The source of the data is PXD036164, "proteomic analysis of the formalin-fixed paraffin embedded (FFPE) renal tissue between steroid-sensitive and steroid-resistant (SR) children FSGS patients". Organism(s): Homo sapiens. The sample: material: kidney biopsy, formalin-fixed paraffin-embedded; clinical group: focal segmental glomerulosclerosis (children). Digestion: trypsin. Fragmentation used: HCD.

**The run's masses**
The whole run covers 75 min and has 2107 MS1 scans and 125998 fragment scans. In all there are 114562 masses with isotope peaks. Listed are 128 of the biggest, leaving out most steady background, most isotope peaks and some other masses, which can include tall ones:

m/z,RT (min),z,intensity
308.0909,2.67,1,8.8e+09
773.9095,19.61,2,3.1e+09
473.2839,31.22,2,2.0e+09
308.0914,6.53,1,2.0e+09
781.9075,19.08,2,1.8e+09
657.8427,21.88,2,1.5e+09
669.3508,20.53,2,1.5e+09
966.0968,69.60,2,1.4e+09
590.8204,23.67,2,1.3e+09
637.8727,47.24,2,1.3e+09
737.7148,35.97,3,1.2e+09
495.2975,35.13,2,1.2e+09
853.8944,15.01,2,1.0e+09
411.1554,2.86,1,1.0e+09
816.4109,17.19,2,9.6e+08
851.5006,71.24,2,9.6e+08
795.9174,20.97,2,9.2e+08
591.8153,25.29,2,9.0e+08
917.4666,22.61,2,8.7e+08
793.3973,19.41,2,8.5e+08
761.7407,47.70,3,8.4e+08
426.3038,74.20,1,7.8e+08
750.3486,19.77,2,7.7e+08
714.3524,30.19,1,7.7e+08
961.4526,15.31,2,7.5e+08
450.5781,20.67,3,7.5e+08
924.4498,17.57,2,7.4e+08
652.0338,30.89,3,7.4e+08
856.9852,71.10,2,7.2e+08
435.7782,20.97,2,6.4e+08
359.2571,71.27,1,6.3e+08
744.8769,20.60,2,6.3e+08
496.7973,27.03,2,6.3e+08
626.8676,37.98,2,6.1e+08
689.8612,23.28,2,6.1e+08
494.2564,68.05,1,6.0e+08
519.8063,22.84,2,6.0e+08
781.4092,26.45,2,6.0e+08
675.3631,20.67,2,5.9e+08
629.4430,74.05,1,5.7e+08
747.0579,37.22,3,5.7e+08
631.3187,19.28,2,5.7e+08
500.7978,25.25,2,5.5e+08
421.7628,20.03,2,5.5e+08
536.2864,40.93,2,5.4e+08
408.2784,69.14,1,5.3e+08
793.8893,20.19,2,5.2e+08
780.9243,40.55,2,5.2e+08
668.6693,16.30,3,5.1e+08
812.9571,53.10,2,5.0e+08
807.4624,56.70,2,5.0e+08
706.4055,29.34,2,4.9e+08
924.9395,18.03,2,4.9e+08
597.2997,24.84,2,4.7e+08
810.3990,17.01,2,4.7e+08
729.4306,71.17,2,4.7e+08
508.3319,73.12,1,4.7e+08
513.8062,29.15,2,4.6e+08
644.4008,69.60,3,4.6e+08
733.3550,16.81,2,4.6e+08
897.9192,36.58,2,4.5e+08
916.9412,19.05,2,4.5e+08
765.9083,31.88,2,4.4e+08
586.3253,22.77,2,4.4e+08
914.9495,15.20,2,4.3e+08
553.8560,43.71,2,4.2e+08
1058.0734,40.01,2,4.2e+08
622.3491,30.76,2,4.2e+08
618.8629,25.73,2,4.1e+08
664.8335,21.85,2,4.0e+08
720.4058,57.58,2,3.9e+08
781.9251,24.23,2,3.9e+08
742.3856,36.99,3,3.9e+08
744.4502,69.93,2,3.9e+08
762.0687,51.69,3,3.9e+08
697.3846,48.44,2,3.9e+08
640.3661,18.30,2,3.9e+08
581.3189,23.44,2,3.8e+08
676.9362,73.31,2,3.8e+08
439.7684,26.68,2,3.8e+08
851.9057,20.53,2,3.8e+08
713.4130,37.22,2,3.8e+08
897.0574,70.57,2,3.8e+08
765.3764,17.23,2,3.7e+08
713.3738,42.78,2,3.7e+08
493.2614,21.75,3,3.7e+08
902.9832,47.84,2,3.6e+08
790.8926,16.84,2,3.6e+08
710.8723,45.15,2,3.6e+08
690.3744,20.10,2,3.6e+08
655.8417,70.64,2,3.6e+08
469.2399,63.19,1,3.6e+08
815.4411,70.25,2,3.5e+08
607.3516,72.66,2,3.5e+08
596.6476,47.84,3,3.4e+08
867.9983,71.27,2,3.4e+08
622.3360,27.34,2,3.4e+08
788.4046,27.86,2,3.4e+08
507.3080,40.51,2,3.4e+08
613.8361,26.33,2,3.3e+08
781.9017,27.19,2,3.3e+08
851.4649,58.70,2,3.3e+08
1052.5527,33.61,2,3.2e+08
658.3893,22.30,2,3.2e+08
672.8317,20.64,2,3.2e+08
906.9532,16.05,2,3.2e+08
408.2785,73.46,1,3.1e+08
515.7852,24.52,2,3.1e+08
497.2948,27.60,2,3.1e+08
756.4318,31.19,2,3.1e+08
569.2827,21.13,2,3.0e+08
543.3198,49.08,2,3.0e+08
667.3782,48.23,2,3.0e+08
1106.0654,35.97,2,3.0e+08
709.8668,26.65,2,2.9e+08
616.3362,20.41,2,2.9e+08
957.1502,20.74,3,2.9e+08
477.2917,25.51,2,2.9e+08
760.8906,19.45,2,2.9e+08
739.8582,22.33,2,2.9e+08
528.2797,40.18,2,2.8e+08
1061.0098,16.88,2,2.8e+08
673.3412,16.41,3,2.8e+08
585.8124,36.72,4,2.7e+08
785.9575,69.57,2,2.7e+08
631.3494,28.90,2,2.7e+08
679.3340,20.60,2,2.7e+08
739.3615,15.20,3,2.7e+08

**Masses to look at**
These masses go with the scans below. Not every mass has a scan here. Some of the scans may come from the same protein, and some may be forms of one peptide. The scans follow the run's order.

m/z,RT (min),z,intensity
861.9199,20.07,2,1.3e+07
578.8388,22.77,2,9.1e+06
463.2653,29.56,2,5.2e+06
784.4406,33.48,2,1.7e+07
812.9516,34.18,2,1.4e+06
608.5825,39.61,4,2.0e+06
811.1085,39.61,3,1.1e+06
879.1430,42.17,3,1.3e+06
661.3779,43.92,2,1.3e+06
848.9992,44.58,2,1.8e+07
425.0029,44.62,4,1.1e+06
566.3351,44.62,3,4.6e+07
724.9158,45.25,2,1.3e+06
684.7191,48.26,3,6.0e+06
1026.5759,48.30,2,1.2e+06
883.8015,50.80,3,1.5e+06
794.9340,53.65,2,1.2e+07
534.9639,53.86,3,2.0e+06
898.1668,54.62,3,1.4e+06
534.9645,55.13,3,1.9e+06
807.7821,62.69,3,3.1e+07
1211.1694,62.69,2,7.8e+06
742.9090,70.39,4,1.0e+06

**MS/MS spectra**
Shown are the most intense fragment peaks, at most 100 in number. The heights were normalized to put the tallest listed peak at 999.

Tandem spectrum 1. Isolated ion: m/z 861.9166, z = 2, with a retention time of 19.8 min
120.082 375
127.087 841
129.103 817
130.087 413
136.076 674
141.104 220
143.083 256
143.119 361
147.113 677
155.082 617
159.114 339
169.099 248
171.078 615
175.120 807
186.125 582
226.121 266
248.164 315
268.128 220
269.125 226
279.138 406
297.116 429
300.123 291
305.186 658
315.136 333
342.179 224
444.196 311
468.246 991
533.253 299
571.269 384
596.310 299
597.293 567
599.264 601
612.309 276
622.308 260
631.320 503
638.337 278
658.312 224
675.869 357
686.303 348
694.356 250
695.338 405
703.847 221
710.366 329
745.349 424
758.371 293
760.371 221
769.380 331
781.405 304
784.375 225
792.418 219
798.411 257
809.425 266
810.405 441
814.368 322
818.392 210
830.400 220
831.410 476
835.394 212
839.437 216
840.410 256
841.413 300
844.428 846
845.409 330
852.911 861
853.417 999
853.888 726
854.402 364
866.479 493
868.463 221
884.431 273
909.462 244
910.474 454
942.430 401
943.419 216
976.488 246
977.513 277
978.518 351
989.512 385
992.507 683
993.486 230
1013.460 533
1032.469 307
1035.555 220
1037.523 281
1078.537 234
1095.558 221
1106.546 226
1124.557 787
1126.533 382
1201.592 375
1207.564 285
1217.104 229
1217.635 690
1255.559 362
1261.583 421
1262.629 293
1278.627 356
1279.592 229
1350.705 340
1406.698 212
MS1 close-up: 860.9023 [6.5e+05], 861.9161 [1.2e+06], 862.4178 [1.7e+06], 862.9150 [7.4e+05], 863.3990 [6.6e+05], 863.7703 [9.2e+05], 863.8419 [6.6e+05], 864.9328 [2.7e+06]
Possible peptides:
  [Formyl]-QGTFHSQQALEYGTK, highly likely, 90%
Protein: Succinate--CoA ligase [ADP/GDP-forming] subunit alpha, mitochondrial (SUCLG1, P53597)
Ion assignments: 147.113 (y1 +K); 248.164 (y2 +T); 305.186 (y3 +G); 468.246 (y4 +Y); 597.293 (y5 +E); 710.366 (y6 +L); 781.405 (y7 +A); 909.462 (y8 +Q); 1037.523 (y9 +Q); 1124.557 (y10 +S); 631.320 (y11^2 +H); 315.136 (b3 +[Formyl]-QGT); 599.264 (b5 +FH); 1013.460 (b9); 1126.533 (b10 +L); 1255.559 (b11 +E); 129.103 (y1-H2O); 130.087 (y1-NH3); 1106.546 (y10-H2O); 622.308 (y11-H2O^2); 297.116 (b3-H2O); 444.196 (b4-H2O); 852.911 (p-H2O^2); 120.082 (imm. F); 136.076 (imm. Y); 853.417 (p-H2O^2 13C)

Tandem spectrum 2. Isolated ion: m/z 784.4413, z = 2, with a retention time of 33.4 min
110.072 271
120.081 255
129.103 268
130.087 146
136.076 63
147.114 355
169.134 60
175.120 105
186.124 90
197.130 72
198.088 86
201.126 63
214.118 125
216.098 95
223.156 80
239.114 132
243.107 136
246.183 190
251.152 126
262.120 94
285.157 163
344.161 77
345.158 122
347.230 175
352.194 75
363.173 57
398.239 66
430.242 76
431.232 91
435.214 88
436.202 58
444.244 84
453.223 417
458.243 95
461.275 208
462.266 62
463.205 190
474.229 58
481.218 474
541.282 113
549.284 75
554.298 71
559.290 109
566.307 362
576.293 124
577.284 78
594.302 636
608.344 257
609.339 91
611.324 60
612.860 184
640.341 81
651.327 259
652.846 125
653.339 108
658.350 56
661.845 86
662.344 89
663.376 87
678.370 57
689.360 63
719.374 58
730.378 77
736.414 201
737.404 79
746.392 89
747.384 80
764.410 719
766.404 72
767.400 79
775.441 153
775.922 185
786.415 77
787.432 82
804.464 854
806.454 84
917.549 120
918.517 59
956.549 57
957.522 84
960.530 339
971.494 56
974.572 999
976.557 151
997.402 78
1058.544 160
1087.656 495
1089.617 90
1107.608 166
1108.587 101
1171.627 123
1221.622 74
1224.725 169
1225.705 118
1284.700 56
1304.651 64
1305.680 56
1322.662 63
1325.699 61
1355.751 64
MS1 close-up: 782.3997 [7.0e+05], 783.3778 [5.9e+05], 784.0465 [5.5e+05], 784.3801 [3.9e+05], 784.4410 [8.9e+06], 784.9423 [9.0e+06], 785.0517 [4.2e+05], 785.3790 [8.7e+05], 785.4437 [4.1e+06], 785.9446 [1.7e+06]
Possible peptides:
  GGQTHLGLPVFNTVK, almost certain, 99%
Protein: Succinate--CoA ligase [ADP/GDP-forming] subunit alpha, mitochondrial (SUCLG1, P53597)
Ion assignments: 147.114 (y1 +K); 246.183 (y2 +V); 347.230 (y3 +T); 461.275 (y4 +N); 608.344 (y5 +F); 804.464 (y7 +PV); 917.549 (y8 +L); 974.572 (y9 +G); 1087.656 (y10 +L); 1224.725 (y11 +H); 612.860 (y11^2); 663.376 (y12^2 +T); 243.107 (b3 +GGQ); 344.161 (b4 +T); 481.218 (b5 +H); 594.302 (b6 +L); 651.327 (b7 +G); 764.410 (b8 +L); 431.232 (b9^2 +P); 960.530 (b10 +V); 1107.608 (b11 +F); 554.298 (b11^2); 611.324 (b12^2 +N); 661.845 (b13^2 +T); 129.103 (y1-H2O); 130.087 (y1-NH3); 444.244 (y4-NH3); 787.432 (y7-NH3); 956.549 (y9-H2O); 463.205 (b5-H2O); 576.293 (b6-H2O); 577.284 (b6-NH3); 746.392 (b8-H2O); 747.384 (b8-NH3); 1305.680 (b13-NH3); 652.846 (b13-H2O^2); 653.339 (b13-NH3^2); 453.223 (a5); 566.307 (a6); 736.414 (a8); 775.441 (p-H2O^2); 775.922 (p-NH3^2); 169.134 (PV-CO internal); 197.130 (PV internal); 198.088 (NT-H2O internal); 201.126 (TV internal); 216.098 (NT internal); 223.156 (HL-CO internal); 239.114 (TH internal); 251.152 (HL internal); 262.120 (FN internal); 458.243 (PVFN internal); 559.290 (PVFNT internal); 110.072 (imm. H); 120.081 (imm. F); 662.344 (b13^2 13C)
Probably mixed in: NVALLSQLYHSPAR (2+), giving 175.120 (y1); 214.118 (b2); 285.157 (b3); 398.239 (b4); 430.242 (y4); 1058.544 (y9); 1171.627 (y10); 1355.751 (y12)

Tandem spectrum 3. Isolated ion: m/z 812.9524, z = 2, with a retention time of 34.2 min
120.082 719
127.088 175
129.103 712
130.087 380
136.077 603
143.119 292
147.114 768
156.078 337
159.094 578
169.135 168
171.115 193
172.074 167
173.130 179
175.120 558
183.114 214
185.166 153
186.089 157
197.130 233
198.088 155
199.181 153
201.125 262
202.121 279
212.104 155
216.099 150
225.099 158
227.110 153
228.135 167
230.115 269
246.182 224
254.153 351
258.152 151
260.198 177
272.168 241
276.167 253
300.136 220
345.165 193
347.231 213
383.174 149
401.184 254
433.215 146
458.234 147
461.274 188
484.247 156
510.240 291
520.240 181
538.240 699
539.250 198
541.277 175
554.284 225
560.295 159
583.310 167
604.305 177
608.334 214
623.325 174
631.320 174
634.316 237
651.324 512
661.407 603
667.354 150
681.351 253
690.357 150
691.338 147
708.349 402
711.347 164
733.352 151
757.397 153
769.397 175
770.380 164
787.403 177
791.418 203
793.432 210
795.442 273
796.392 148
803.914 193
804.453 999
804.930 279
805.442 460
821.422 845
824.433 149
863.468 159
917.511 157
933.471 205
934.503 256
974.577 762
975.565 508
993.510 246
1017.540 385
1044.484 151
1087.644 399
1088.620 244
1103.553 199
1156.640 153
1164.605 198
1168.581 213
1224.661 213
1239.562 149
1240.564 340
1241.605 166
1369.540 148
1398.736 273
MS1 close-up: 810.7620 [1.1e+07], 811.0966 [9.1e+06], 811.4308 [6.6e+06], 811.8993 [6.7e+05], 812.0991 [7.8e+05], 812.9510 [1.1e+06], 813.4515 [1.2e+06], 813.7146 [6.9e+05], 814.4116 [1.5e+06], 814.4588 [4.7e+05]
Against scan 2, this peptide measures about 57.02 Da heavier. The peaks in common include scan 2's y1, y2, y3, y4, y5, y7, y9 and y10. Moved by the same mass: scan 2's b3 to 300.136, b4 to 401.184, b5 to 538.240, b6 to 651.324, b7 to 708.349.
Possible peptides:
  [Carbamidomethyl]-GGQTHLGLPVFNTVK, more likely than not, 70%
  none of these, less likely, 30%
Protein: Succinate--CoA ligase [ADP/GDP-forming] subunit alpha, mitochondrial (SUCLG1, P53597), if the peptide is right
Ion assignments: 147.114 (y1 +K); 246.182 (y2 +V); 347.231 (y3 +T); 461.274 (y4 +N); 608.334 (y5 +F); 804.453 (y7 +PV); 974.577 (y9 +GL); 1087.644 (y10 +L); 172.074 (b2 +[Carbamidomethyl]-GG); 300.136 (b3 +Q); 401.184 (b4 +T); 538.240 (b5 +H); 651.324 (b6 +L); 708.349 (b7 +G); 821.422 (b8 +L); 1017.540 (b10 +PV); 1164.605 (b11 +F); 690.357 (b13^2 +NT); 129.103 (y1-H2O); 130.087 (y1-NH3); 383.174 (b4-H2O); 631.320 (b12-NH3^2); 681.351 (b13-H2O^2); 623.325 (a6); 793.432 (a8); 120.082 (imm. F)

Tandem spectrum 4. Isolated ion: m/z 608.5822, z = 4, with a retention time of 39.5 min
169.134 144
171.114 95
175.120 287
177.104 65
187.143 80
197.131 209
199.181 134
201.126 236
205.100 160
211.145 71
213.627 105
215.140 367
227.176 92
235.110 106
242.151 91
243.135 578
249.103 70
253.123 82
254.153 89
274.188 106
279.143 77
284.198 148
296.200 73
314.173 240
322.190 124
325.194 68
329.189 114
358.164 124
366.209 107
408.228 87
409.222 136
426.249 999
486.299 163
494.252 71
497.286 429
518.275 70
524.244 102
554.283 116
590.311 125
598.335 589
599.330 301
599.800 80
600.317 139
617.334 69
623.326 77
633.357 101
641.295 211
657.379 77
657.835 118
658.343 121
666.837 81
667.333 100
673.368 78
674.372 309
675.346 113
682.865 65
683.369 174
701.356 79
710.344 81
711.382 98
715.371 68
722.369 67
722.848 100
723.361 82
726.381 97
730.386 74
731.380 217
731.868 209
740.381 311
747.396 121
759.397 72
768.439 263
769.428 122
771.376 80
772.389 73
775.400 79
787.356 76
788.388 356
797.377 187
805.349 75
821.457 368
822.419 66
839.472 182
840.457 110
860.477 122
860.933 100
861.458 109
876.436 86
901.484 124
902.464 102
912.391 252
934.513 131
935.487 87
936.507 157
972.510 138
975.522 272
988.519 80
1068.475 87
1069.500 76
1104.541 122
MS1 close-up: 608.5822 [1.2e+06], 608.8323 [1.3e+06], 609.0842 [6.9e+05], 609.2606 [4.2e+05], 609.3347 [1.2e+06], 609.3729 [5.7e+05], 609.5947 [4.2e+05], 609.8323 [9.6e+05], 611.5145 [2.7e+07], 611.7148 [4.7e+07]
Possible peptides:
  QHNSGPNSKPVVSFIAGLTAPPGR, almost certain, 99%
Protein: Succinate--CoA ligase [ADP/GDP-forming] subunit alpha, mitochondrial (SUCLG1, P53597)
Ion assignments: 175.120 (y1 +R); 329.189 (y3 +PG); 426.249 (y4 +P); 213.627 (y4^2); 497.286 (y5 +A); 598.335 (y6 +T); 768.439 (y8 +GL); 839.472 (y9 +A); 524.244 (b10^2); 623.326 (b12^2 +VV); 666.837 (b13^2 +S); 740.381 (b14^2 +F); 860.933 (b17^2 +IAG); 409.222 (y4-NH3); 821.457 (y9-H2O); 249.103 (b2-NH3); 657.835 (b13-H2O^2); 731.868 (b14-NH3^2); 788.388 (b15-NH3^2); 242.151 (IAG internal); 296.200 (PVV internal); 658.343 (b13-H2O^2 13C); 667.333 (b13^2 13C)

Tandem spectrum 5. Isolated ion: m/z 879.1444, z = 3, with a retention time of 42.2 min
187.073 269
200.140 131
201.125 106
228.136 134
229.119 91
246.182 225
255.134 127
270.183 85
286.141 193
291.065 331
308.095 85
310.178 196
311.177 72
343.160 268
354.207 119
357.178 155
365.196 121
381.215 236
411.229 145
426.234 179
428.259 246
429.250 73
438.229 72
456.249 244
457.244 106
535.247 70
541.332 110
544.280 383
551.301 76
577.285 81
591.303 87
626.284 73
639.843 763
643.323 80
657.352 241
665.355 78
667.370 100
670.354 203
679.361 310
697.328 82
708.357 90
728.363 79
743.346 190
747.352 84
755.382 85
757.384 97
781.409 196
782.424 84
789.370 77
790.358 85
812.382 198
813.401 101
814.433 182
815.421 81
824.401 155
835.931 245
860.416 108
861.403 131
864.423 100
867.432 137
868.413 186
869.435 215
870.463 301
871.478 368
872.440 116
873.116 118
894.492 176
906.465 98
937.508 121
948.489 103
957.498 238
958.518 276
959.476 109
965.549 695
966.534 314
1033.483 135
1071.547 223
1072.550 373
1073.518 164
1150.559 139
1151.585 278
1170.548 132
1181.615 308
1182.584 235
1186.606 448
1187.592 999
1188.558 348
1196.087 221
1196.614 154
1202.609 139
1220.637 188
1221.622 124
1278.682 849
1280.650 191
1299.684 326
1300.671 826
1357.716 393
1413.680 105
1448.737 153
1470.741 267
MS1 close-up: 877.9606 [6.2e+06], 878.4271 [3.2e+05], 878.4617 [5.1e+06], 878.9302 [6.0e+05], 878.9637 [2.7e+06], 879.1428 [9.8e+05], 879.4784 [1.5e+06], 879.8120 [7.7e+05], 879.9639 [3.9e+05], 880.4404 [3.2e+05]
Possible peptides:
  K[Methyl]PADLQNLAPGTHPPFITFNSEVK, less likely, 30%
  KPAD[Methyl]LQNLAPGTHPPFITFNSEVK, less likely, 10%
  none of these, about even, 60%
The site of the modification is ambiguous.
Protein: Chloride intracellular channel protein 4 (CLIC4, Q9Y696), if the peptide is right
Ion assignments, assuming the first: 246.182 (y2 +VK); 824.401 (y7); 937.508 (y8 +I); 1181.615 (y10 +PF); 591.303 (y10^2); 1278.682 (y11 +P); 639.843 (y11^2); 708.357 (y12^2 +H); 835.931 (y15^2 +PGT); 426.234 (b4); 667.370 (b6 +LQ); 781.409 (b7 +N); 894.492 (b8 +L); 965.549 (b9 +A); 1357.716 (b13); 679.361 (b13^2); 551.301 (b11-H2O^2); 670.354 (b13-H2O^2); 948.489 (b18-NH3^2); 1186.606 (b22-H2O^2); 873.116 (p-H2O^3); 357.178 (DLQ internal)

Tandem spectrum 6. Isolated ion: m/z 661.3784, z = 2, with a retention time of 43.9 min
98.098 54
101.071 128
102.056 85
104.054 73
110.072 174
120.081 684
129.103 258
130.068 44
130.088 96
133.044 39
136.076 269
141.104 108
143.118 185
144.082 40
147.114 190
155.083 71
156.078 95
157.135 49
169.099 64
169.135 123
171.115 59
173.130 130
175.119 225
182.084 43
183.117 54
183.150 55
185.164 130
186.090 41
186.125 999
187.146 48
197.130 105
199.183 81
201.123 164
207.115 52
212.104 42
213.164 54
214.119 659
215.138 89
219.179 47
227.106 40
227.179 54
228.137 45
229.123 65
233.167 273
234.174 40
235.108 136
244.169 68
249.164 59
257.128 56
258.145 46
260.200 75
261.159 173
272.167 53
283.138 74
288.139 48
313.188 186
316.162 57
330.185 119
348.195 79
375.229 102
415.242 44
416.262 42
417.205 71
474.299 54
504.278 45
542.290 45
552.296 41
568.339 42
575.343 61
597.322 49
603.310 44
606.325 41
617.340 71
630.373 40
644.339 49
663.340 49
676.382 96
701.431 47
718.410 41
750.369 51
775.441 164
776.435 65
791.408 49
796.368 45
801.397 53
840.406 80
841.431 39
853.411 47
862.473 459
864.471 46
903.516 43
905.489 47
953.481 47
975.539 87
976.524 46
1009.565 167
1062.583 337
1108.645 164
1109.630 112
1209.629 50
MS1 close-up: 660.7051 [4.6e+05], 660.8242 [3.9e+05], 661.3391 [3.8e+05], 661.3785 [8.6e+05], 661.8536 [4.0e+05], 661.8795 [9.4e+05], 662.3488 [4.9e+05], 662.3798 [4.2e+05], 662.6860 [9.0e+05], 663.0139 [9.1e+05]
Possible peptides:
  [Carbamidomethyl]-GVVFSVTTVDLK, more likely than not, 70%
  none of these, less likely, 30%
Protein: Chloride intracellular channel protein 4 (CLIC4, Q9Y696), if the peptide is right
Ion assignments: 147.114 (y1 +K); 260.200 (y2 +L); 375.229 (y3 +D); 474.299 (y4 +V); 575.343 (y5 +T); 676.382 (y6 +T); 775.441 (y7 +V); 862.473 (y8 +S); 1009.565 (y9 +F); 1108.645 (y10 +V); 214.119 (b2 +[Carbamidomethyl]-GV); 313.188 (b3 +V); 129.103 (y1-H2O); 130.088 (y1-NH3); 330.185 (y6-NH3^2); 186.125 (a2); 120.081 (imm. F)

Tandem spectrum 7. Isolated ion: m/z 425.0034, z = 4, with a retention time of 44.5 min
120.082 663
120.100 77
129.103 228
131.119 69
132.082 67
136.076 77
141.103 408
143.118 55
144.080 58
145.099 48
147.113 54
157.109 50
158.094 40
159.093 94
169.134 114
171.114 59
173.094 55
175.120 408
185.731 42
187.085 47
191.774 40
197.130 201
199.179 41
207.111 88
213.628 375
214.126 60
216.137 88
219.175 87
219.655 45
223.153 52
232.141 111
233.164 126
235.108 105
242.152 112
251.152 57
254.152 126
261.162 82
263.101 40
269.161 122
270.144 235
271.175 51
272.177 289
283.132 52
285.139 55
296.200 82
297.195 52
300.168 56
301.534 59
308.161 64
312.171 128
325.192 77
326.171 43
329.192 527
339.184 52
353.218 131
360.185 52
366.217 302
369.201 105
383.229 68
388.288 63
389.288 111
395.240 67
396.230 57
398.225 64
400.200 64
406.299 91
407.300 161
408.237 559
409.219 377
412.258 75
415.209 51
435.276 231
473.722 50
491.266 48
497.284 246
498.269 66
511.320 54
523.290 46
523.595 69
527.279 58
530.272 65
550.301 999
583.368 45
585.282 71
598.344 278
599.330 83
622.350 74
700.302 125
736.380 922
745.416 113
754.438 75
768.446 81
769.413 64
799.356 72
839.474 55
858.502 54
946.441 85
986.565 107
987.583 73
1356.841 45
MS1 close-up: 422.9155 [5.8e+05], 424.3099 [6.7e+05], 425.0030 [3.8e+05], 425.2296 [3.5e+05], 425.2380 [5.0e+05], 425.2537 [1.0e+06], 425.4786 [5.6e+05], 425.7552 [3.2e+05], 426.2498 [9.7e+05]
Compared with scan 4, this peptide measures about 734.32 Da lighter. The peaks in common include that scan's y1, y3, y4^2, y5, y8 and y9.
Possible peptides:
  SKPVVSFIAGLTAPPGR, almost certain, 99%
Protein: Succinate--CoA ligase [ADP/GDP-forming] subunit alpha, mitochondrial (SUCLG1, P53597)
Ion assignments: 175.120 (y1 +R); 232.141 (y2 +G); 329.192 (y3 +P); 213.628 (y4^2 +P); 497.284 (y5 +A); 768.446 (y8 +GLT); 839.474 (y9 +A); 216.137 (b2 +SK); 412.258 (b4 +PV); 511.320 (b5 +V); 598.344 (b6 +S); 745.416 (b7 +F); 858.502 (b8 +I); 986.565 (b10 +AG); 157.109 (y1-H2O); 158.094 (y1-NH3); 312.171 (y3-NH3); 408.237 (y4-H2O); 409.219 (y4-NH3); 242.152 (IAG internal); 270.144 (TAP internal); 296.200 (PVV internal); 383.229 (PVVS internal); 120.082 (imm. F)

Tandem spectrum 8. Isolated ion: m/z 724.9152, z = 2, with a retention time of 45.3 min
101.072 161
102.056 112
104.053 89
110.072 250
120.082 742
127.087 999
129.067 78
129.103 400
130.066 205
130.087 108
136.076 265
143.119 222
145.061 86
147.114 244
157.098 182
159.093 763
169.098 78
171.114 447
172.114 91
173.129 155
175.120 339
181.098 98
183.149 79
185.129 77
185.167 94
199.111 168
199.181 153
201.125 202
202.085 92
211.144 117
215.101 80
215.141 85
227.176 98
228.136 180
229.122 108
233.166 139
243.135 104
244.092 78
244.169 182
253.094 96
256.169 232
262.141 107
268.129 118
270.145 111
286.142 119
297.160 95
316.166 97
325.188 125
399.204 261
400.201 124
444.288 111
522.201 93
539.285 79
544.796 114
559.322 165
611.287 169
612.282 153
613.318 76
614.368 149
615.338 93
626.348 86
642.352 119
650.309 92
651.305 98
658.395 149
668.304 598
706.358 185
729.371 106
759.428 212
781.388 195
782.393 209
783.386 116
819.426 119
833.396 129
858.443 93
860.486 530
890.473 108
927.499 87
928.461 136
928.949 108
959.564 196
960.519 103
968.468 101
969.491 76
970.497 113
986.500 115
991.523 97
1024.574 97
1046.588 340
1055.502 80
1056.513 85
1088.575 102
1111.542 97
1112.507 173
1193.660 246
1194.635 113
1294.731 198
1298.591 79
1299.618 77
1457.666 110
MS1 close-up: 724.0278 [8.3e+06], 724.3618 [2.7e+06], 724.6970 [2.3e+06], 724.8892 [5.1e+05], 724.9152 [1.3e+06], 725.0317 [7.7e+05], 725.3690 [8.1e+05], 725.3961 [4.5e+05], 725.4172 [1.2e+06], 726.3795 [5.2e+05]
Possible peptides:
  GVVFSVTTVDLK[Formyl]R, highly likely, 90%
Protein: Chloride intracellular channel protein 4 (CLIC4, Q9Y696)
Ion assignments: 175.120 (y1 +R); 444.288 (y3 +LK[Formyl]); 559.322 (y4 +D); 658.395 (y5 +V); 759.428 (y6 +T); 860.486 (y7 +T); 959.564 (y8 +V); 1046.588 (y9 +S); 1193.660 (y10 +F); 157.098 (b2 +GV); 256.169 (b3 +V); 129.103 (a2); 120.082 (imm. F)

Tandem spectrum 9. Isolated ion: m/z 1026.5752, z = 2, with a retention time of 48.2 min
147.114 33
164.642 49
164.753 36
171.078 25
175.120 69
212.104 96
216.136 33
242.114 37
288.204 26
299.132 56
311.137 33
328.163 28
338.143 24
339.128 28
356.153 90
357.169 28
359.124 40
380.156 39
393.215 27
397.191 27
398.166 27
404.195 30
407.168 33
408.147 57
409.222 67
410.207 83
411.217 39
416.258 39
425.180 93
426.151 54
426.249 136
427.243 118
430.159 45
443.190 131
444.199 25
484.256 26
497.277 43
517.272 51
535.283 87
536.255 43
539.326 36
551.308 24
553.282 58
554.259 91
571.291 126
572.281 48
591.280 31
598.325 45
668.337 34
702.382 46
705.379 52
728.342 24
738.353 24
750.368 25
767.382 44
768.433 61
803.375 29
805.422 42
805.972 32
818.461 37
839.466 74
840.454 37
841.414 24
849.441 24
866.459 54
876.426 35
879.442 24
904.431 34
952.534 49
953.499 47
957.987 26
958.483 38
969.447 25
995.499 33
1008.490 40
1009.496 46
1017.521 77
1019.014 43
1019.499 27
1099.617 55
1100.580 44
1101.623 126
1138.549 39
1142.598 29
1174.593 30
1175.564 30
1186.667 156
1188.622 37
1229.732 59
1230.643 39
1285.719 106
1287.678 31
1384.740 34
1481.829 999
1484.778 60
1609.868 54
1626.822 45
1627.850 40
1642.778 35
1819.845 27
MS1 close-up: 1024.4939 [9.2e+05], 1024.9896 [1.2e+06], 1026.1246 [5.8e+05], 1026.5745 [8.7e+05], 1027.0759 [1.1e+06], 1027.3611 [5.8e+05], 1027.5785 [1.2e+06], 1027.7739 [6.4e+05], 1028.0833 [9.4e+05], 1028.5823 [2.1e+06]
Compared with scan 7, the neutral mass is about 355.15 Da heavier. Shared peaks include that scan's y1, y5, y8 and y9. Moved by the same mass: that scan's b2 to 571.291 (b6 here), b5 to 866.459 (b9 here), b6 to 953.499 (b10 here), b7 to 1100.580 (b11 here).
Possible peptides:
  SGPNSKPVVSFIAGLTAPPGR, almost certain, 99%
Protein: Succinate--CoA ligase [ADP/GDP-forming] subunit alpha, mitochondrial (SUCLG1, P53597)
Ion assignments: 175.120 (y1 +R); 426.249 (y4 +PPG); 497.277 (y5 +A); 598.325 (y6 +T); 768.433 (y8 +GL); 839.466 (y9 +A); 1099.617 (y11 +FI); 1186.667 (y12 +S); 1285.719 (y13 +V); 1481.829 (y15 +PV); 242.114 (b3 +SGP); 356.153 (b4 +N); 443.190 (b5 +S); 571.291 (b6 +K); 668.337 (b7 +P); 866.459 (b9 +VV); 953.499 (b10 +S); 1100.580 (b11 +F); 409.222 (y4-NH3); 338.143 (b4-H2O); 339.128 (b4-NH3); 425.180 (b5-H2O); 553.282 (b6-H2O); 554.259 (b6-NH3); 750.368 (b8-NH3); 849.441 (b9-NH3); 1609.868 (b17-NH3); 805.422 (b17-NH3^2); 299.132 (PNS internal)

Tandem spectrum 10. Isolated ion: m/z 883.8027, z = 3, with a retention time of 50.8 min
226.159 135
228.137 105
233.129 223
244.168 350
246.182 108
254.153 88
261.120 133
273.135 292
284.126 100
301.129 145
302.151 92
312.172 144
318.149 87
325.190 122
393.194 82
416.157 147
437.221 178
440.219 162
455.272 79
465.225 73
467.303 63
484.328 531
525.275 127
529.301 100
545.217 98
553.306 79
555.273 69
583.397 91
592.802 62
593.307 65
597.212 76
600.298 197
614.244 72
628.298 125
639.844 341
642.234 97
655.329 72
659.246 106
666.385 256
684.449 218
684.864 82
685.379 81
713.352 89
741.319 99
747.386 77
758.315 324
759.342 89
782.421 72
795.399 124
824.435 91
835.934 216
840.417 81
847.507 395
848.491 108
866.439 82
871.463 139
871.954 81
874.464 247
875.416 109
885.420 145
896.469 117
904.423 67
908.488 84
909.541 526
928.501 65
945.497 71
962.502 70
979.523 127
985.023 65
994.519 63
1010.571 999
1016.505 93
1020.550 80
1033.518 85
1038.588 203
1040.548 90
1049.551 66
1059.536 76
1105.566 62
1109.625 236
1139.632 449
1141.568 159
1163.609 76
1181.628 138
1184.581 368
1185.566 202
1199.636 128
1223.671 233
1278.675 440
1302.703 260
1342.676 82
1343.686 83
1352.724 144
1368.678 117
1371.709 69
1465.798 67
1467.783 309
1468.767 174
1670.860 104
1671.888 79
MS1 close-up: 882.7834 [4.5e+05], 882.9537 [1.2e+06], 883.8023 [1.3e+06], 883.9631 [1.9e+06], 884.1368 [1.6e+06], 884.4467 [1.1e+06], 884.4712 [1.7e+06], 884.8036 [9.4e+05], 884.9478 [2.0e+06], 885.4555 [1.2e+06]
Possible peptides:
  K[Formyl]PADLQNLAPGTHPPFITFNSEVK, less likely, 35%
  none of these, more likely than not, 65%
Protein: Chloride intracellular channel protein 4 (CLIC4, Q9Y696), if the peptide is right
Ion assignments: 246.182 (y2 +VK); 824.435 (y7); 1181.628 (y10 +PFI); 1278.675 (y11 +P); 639.844 (y11^2); 1670.860 (y15); 835.934 (y15^2); 871.463 (y16^2 +A); 985.023 (y18^2 +NL); 1105.566 (y20^2 +LQ); 254.153 (b2 +K[Formyl]P); 325.190 (b3 +A); 440.219 (b4 +D); 553.306 (b5 +L); 795.399 (b7 +QN); 908.488 (b8 +L); 979.523 (b9 +A); 1371.709 (b13); 1468.767 (b14 +P); 1163.609 (y10-H2O); 1040.548 (y19-NH3^2); 962.502 (b9-NH3); 1059.536 (b10-NH3); 226.159 (a2); 284.126 (PAD internal); 393.194 (PGTH internal)

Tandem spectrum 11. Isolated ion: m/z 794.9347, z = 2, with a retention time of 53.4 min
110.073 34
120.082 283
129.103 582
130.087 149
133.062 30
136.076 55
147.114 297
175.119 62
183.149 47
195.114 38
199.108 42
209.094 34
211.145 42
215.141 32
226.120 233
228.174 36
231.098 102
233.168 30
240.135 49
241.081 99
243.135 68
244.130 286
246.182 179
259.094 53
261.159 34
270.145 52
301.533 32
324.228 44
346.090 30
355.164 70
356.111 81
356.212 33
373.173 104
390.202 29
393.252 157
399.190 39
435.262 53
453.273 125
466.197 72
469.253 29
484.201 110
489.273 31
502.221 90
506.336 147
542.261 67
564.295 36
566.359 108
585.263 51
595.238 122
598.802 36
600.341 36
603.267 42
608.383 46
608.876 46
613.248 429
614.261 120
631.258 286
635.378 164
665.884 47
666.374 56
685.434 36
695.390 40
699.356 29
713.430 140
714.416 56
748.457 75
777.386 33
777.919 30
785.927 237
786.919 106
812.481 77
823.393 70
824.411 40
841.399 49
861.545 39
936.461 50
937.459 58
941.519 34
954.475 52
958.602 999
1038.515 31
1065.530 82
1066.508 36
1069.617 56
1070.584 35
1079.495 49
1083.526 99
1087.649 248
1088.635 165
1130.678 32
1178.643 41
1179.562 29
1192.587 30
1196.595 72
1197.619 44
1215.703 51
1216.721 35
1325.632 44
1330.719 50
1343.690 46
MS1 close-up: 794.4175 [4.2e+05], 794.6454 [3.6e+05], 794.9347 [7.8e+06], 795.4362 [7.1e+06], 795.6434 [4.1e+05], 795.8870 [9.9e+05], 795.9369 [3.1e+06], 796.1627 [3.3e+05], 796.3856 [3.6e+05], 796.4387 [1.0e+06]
Possible peptides:
  EEDKEPLIELFVK, almost certain, 99%
Protein: Chloride intracellular channel protein 4 (CLIC4, Q9Y696)
Ion assignments: 147.114 (y1 +K); 246.182 (y2 +V); 393.252 (y3 +F); 506.336 (y4 +L); 635.378 (y5 +E); 748.457 (y6 +I); 861.545 (y7 +L); 958.602 (y8 +P); 1087.649 (y9 +E); 608.383 (y10^2 +K); 665.884 (y11^2 +D); 259.094 (b2 +EE); 502.221 (b4 +DK); 631.258 (b5 +E); 841.399 (b7 +PL); 954.475 (b8 +I); 1083.526 (b9 +E); 542.261 (b9^2); 1196.595 (b10 +L); 598.802 (b10^2); 1343.690 (b11 +F); 129.103 (y1-H2O); 130.087 (y1-NH3); 228.174 (y2-H2O); 1069.617 (y9-H2O); 241.081 (b2-H2O); 356.111 (b3-H2O); 484.201 (b4-H2O); 613.248 (b5-H2O); 823.393 (b7-H2O); 936.461 (b8-H2O); 937.459 (b8-NH3); 1065.530 (b9-H2O); 1066.508 (b9-NH3); 1179.562 (b10-NH3); 231.098 (a2); 603.267 (a5); 785.927 (p-H2O^2); 183.149 (PL-CO internal); 211.145 (PL internal); 215.141 (IE-CO internal); 233.168 (LF-CO internal); 243.135 (IE internal); 244.130 (DK internal); 261.159 (LF internal); 324.228 (PLI internal); 355.164 (EDK-H2O internal); 373.173 (EDK internal); 390.202 (ELF internal); 453.273 (EPLI internal); 489.273 (ELFV internal); 566.359 (PLIEL internal); 713.430 (PLIELF internal); 120.082 (imm. F)

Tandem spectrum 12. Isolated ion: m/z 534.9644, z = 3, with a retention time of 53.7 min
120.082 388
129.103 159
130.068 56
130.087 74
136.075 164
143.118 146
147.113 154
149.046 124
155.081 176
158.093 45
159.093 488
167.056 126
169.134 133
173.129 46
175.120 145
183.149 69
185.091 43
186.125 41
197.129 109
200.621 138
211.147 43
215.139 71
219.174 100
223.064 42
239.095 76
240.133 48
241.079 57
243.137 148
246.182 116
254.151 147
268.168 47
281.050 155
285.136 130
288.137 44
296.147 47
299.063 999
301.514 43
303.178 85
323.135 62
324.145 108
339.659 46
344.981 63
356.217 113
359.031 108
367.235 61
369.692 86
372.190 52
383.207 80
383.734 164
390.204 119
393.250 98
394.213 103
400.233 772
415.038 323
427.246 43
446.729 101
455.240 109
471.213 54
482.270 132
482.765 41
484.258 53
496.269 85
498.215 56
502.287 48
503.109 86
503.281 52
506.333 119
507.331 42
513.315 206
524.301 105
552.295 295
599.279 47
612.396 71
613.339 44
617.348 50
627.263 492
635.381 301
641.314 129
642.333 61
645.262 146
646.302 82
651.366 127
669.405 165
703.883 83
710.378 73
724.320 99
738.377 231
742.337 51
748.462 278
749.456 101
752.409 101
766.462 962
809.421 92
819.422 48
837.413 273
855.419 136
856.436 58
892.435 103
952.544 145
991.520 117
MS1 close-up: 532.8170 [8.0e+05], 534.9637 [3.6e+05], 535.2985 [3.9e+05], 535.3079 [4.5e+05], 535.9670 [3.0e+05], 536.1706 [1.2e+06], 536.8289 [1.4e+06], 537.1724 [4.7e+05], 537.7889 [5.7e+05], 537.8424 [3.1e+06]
Relative to scan 11, the neutral mass is about 14.02 Da heavier. The peaks in common include that scan's y1, y2, y3, y4, y5 and y6. Moved by the same mass: scan 11's b5 to 645.262, b7 to 855.419.
Possible peptides:
  EEDK[Methyl]EPLIELFVK, about even, 50%
  EED[Methyl]KEPLIELFVK, less likely, 15%
  EEDKE[Methyl]PLIELFVK, less likely, 10%
  E[Methyl]EDKEPLIELFVK, less likely, 10%
  none of these, less likely, 15%
The site of the modification is ambiguous.
Protein: Chloride intracellular channel protein 4 (CLIC4, Q9Y696), if the peptide is right
Ion assignments, assuming the first: 147.113 (y1 +K); 246.182 (y2 +V); 393.250 (y3 +F); 197.129 (y3^2); 506.333 (y4 +L); 635.381 (y5 +E); 748.462 (y6 +I); 645.262 (b5); 323.135 (b5^2); 742.337 (b6 +P); 855.419 (b7 +L); 129.103 (y1-H2O); 130.087 (y1-NH3); 241.079 (b2-H2O); 498.215 (b4-H2O); 627.263 (b5-H2O); 724.320 (b6-H2O); 837.413 (b7-H2O); 356.217 (LIE internal); 372.190 (ELF-H2O internal); 390.204 (ELF internal); 120.082 (imm. F)

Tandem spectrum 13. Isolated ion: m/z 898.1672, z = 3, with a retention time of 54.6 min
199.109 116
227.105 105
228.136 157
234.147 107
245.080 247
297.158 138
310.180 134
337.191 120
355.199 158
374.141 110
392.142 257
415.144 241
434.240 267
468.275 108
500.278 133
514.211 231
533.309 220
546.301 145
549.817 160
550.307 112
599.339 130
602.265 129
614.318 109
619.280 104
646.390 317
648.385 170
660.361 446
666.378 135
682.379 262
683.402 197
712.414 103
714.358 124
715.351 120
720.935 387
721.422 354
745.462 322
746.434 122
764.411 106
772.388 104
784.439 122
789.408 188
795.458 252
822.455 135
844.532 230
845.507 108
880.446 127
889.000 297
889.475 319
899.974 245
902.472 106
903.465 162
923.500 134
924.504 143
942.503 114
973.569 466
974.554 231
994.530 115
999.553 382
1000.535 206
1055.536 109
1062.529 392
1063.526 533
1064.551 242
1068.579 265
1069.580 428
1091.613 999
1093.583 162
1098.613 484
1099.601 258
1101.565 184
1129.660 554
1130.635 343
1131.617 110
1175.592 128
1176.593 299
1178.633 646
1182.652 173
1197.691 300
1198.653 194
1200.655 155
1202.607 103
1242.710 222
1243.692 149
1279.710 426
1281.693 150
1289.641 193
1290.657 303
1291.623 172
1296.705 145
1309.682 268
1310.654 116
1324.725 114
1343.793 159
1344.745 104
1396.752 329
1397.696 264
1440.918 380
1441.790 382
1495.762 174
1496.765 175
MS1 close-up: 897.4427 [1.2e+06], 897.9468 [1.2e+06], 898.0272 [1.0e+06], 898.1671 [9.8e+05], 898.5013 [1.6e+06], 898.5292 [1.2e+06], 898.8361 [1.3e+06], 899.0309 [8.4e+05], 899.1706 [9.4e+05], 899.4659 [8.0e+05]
Possible peptides:
  EK[Methyl]ISALQSAGVVVSMSPAQLGTTIYK, less likely, 30%
  E[Methyl]KISALQSAGVVVSMSPAQLGTTIYK, less likely, 10%
  none of these, about even, 60%
The site of the modification is ambiguous.
Protein: Succinate--CoA ligase [ADP/GDP-forming] subunit alpha, mitochondrial (SUCLG1, P53597), if the peptide is right
Ion assignments, assuming the first: 310.180 (y2 +YK); 682.379 (y6); 795.458 (y7 +L); 1091.613 (y10 +PAQ); 546.301 (y10^2); 1178.633 (y11 +S); 1309.682 (y12 +M); 1495.762 (y14 +VS); 999.553 (b10); 500.278 (b10^2); 1098.613 (b11 +V); 549.817 (b11^2); 1197.691 (b12 +V); 599.339 (b12^2); 789.408 (y15-NH3^2); 902.472 (y18-H2O^2); 924.504 (b9-H2O); 1279.710 (b13-NH3); 683.402 (b14-H2O^2); 228.136 (AGV internal); 297.158 (PAQ internal); 1496.765 (y14 13C)

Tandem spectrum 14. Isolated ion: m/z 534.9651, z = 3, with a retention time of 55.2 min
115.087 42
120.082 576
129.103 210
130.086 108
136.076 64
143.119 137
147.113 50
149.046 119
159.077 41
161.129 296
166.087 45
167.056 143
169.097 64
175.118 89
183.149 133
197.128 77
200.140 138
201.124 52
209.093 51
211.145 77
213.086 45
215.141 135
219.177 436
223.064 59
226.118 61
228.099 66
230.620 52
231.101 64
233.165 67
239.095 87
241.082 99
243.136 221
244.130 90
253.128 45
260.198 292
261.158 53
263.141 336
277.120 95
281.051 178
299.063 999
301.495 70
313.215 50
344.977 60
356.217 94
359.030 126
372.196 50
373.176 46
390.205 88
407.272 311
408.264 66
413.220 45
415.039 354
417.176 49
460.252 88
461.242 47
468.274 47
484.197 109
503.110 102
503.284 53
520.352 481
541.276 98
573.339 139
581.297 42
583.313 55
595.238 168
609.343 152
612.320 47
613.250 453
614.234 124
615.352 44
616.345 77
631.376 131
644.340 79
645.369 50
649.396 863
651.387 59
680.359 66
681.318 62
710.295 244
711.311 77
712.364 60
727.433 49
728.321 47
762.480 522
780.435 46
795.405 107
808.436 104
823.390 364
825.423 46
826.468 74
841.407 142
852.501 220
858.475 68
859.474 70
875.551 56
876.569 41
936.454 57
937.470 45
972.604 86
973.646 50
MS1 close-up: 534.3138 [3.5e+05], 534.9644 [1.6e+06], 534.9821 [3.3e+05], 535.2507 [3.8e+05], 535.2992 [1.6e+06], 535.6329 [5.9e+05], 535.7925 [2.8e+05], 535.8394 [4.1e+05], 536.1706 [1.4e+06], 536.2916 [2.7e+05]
Possible peptides: none found

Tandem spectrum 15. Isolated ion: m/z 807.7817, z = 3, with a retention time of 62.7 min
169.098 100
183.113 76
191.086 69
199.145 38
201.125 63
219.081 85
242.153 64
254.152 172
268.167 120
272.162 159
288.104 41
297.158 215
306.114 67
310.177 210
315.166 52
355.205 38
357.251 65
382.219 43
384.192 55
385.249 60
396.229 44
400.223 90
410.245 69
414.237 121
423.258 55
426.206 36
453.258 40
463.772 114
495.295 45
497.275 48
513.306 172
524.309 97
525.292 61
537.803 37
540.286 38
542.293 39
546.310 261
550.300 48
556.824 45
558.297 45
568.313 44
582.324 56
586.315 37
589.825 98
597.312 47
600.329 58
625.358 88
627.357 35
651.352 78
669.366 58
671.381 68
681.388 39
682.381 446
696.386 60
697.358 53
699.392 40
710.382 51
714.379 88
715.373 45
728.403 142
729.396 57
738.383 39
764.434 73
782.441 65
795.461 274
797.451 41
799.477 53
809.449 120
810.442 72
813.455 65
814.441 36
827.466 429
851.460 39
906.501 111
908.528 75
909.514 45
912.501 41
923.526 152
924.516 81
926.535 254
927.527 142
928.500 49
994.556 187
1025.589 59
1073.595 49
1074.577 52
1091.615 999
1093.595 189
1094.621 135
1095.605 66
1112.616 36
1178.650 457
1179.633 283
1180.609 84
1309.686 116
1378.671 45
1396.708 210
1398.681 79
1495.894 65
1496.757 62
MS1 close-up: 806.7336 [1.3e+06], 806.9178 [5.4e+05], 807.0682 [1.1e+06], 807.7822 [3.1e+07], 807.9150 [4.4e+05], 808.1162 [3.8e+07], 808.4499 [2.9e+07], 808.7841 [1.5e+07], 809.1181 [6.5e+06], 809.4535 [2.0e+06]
Possible peptides:
  ISALQSAGVVVSMSPAQLGTTIYK, almost certain, 99%
Protein: Succinate--CoA ligase [ADP/GDP-forming] subunit alpha, mitochondrial (SUCLG1, P53597)
Ion assignments: 310.177 (y2 +YK); 423.258 (y3 +I); 524.309 (y4 +T); 625.358 (y5 +T); 682.381 (y6 +G); 795.461 (y7 +L); 923.526 (y8 +Q); 994.556 (y9 +A); 1091.615 (y10 +P); 546.310 (y10^2); 1178.650 (y11 +S); 589.825 (y11^2); 1309.686 (y12 +M); 1396.708 (y13 +S); 201.125 (b2 +IS); 272.162 (b3 +A); 385.249 (b4 +L); 513.306 (b5 +Q); 600.329 (b6 +S); 671.381 (b7 +A); 728.403 (b8 +G); 827.466 (b9 +V); 926.535 (b10 +V); 1025.589 (b11 +V); 906.501 (y8-NH3); 453.258 (y8-H2O^2); 1073.595 (y10-H2O); 1074.577 (y10-NH3); 537.803 (y10-NH3^2); 183.113 (b2-H2O); 254.152 (b3-H2O); 495.295 (b5-H2O); 582.324 (b6-H2O); 710.382 (b8-H2O); 809.449 (b9-H2O); 810.442 (b9-NH3); 908.528 (b10-H2O); 909.514 (b10-NH3); 1094.621 (b12-H2O); 1095.605 (b12-NH3); 357.251 (a4); 169.098 (PA internal); 191.086 (SM-CO internal); 199.145 (VV internal); 219.081 (SM internal); 242.153 (LQ internal); 288.104 (SMS-H2O internal); 297.158 (PAQ internal); 306.114 (SMS internal); 315.166 (SAGV internal); 384.192 (SPAQ internal); 400.223 (SALQ internal); 410.245 (PAQL internal); 568.313 (PAQLGT internal)

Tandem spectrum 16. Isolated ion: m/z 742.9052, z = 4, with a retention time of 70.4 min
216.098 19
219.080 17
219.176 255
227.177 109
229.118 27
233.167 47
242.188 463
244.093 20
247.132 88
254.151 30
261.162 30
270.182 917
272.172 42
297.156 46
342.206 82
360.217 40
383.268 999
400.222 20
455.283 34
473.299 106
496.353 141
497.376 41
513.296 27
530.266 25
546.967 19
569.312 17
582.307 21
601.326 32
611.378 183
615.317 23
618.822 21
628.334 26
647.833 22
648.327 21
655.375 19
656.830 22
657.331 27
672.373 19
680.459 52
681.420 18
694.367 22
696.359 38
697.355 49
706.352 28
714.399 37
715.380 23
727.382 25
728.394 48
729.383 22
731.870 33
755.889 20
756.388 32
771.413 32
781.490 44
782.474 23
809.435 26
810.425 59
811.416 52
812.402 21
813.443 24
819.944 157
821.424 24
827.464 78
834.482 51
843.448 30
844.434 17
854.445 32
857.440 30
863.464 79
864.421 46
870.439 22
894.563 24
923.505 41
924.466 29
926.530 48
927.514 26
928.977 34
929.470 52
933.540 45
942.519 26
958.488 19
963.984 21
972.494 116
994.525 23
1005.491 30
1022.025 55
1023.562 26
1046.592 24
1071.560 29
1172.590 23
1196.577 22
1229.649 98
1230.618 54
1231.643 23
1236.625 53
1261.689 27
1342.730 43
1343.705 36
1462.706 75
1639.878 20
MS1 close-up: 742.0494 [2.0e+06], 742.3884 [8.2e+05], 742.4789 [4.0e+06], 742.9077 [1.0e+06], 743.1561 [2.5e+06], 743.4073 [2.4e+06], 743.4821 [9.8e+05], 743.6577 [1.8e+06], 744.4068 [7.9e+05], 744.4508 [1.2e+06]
Possible peptides:
  ISALQSAGVVVSMSPAQLGTTIYK[Methyl]EFEK, about even, 50%
  ISALQSAGVVVSMSPAQLGTTIYKE[Methyl]FEK, less likely, 15%
  ISALQSAGVVVSMSPAQLGTTIYKEFE[Methyl]K, less likely, 15%
  none of these, less likely, 20%
The site of the modification is ambiguous.
Protein: Succinate--CoA ligase [ADP/GDP-forming] subunit alpha, mitochondrial (SUCLG1, P53597)
Ion assignments, assuming the first: 694.367 (y5); 857.440 (y6 +Y); 1071.560 (y8 +TI); 1229.649 (y10 +GT); 615.317 (y10^2); 1342.730 (y11 +L); 771.413 (y13^2 +AQ); 819.944 (y14^2 +P); 546.967 (y14^3); 863.464 (y15^2 +S); 928.977 (y16^2 +M); 972.494 (y17^2 +S); 1022.025 (y18^2 +V); 923.505 (y26^3); 513.296 (b5); 728.394 (b8 +SAG); 827.464 (b9 +V); 926.530 (b10 +V); 727.382 (y12-NH3^2); 811.416 (y14-NH3^2); 854.445 (y15-H2O^2); 963.984 (y17-NH3^2); 254.151 (b3-H2O); 810.425 (b9-NH3)

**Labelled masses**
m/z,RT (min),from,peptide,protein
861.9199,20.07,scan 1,[Formyl]-QGTFHSQQALEYGTK,SUCLG1
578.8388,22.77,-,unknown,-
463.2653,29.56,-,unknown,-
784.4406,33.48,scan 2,GGQTHLGLPVFNTVK,SUCLG1
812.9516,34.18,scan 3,[Carbamidomethyl]-GGQTHLGLPVFNTVK (uncertain),"SUCLG1, if the peptide is right"
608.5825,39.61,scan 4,QHNSGPNSKPVVSFIAGLTAPPGR,SUCLG1
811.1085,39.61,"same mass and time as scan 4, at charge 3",QHNSGPNSKPVVSFIAGLTAPPGR,SUCLG1
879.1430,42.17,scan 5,K[Methyl]PADLQNLAPGTHPPFITFNSEVK (only a guess),"CLIC4, if the peptide is right"
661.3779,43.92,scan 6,[Carbamidomethyl]-GVVFSVTTVDLK (uncertain),"CLIC4, if the peptide is right"
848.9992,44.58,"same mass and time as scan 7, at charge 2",SKPVVSFIAGLTAPPGR,SUCLG1
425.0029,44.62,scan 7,SKPVVSFIAGLTAPPGR,SUCLG1
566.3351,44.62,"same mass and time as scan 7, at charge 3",SKPVVSFIAGLTAPPGR,SUCLG1
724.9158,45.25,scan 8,GVVFSVTTVDLK[Formyl]R,CLIC4
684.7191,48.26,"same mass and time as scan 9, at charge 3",SGPNSKPVVSFIAGLTAPPGR,SUCLG1
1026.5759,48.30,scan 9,SGPNSKPVVSFIAGLTAPPGR,SUCLG1
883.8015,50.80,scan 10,K[Formyl]PADLQNLAPGTHPPFITFNSEVK (only a guess),"CLIC4, if the peptide is right"
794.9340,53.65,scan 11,EEDKEPLIELFVK,CLIC4
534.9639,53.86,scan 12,EEDK[Methyl]EPLIELFVK (uncertain),"CLIC4, if the peptide is right"
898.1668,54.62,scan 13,EK[Methyl]ISALQSAGVVVSMSPAQLGTTIYK (only a guess),"SUCLG1, if the peptide is right"
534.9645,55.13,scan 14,unknown,-
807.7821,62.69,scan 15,ISALQSAGVVVSMSPAQLGTTIYK,SUCLG1
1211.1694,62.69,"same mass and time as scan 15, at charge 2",ISALQSAGVVVSMSPAQLGTTIYK,SUCLG1
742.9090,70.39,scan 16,ISALQSAGVVVSMSPAQLGTTIYK[Methyl]EFEK (site uncertain),SUCLG1

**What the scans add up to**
- Scans 1, 2, 4, 7, 9, 15 and 16: 7 peptides of Succinate--CoA ligase [ADP/GDP-forming] subunit alpha, mitochondrial (SUCLG1, P53597). These scans cover residues 67-81, 91-105, 272-295 and 315-342 of its 346 residues. Scans 3 and 13 may belong here too.
- Scans 8 and 11: 2 peptides of Chloride intracellular channel protein 4 (CLIC4, Q9Y696). These scans cover residues 12-24 and 49-61 of its 253 residues. Scans 5, 6, 10 and 12 may belong here too.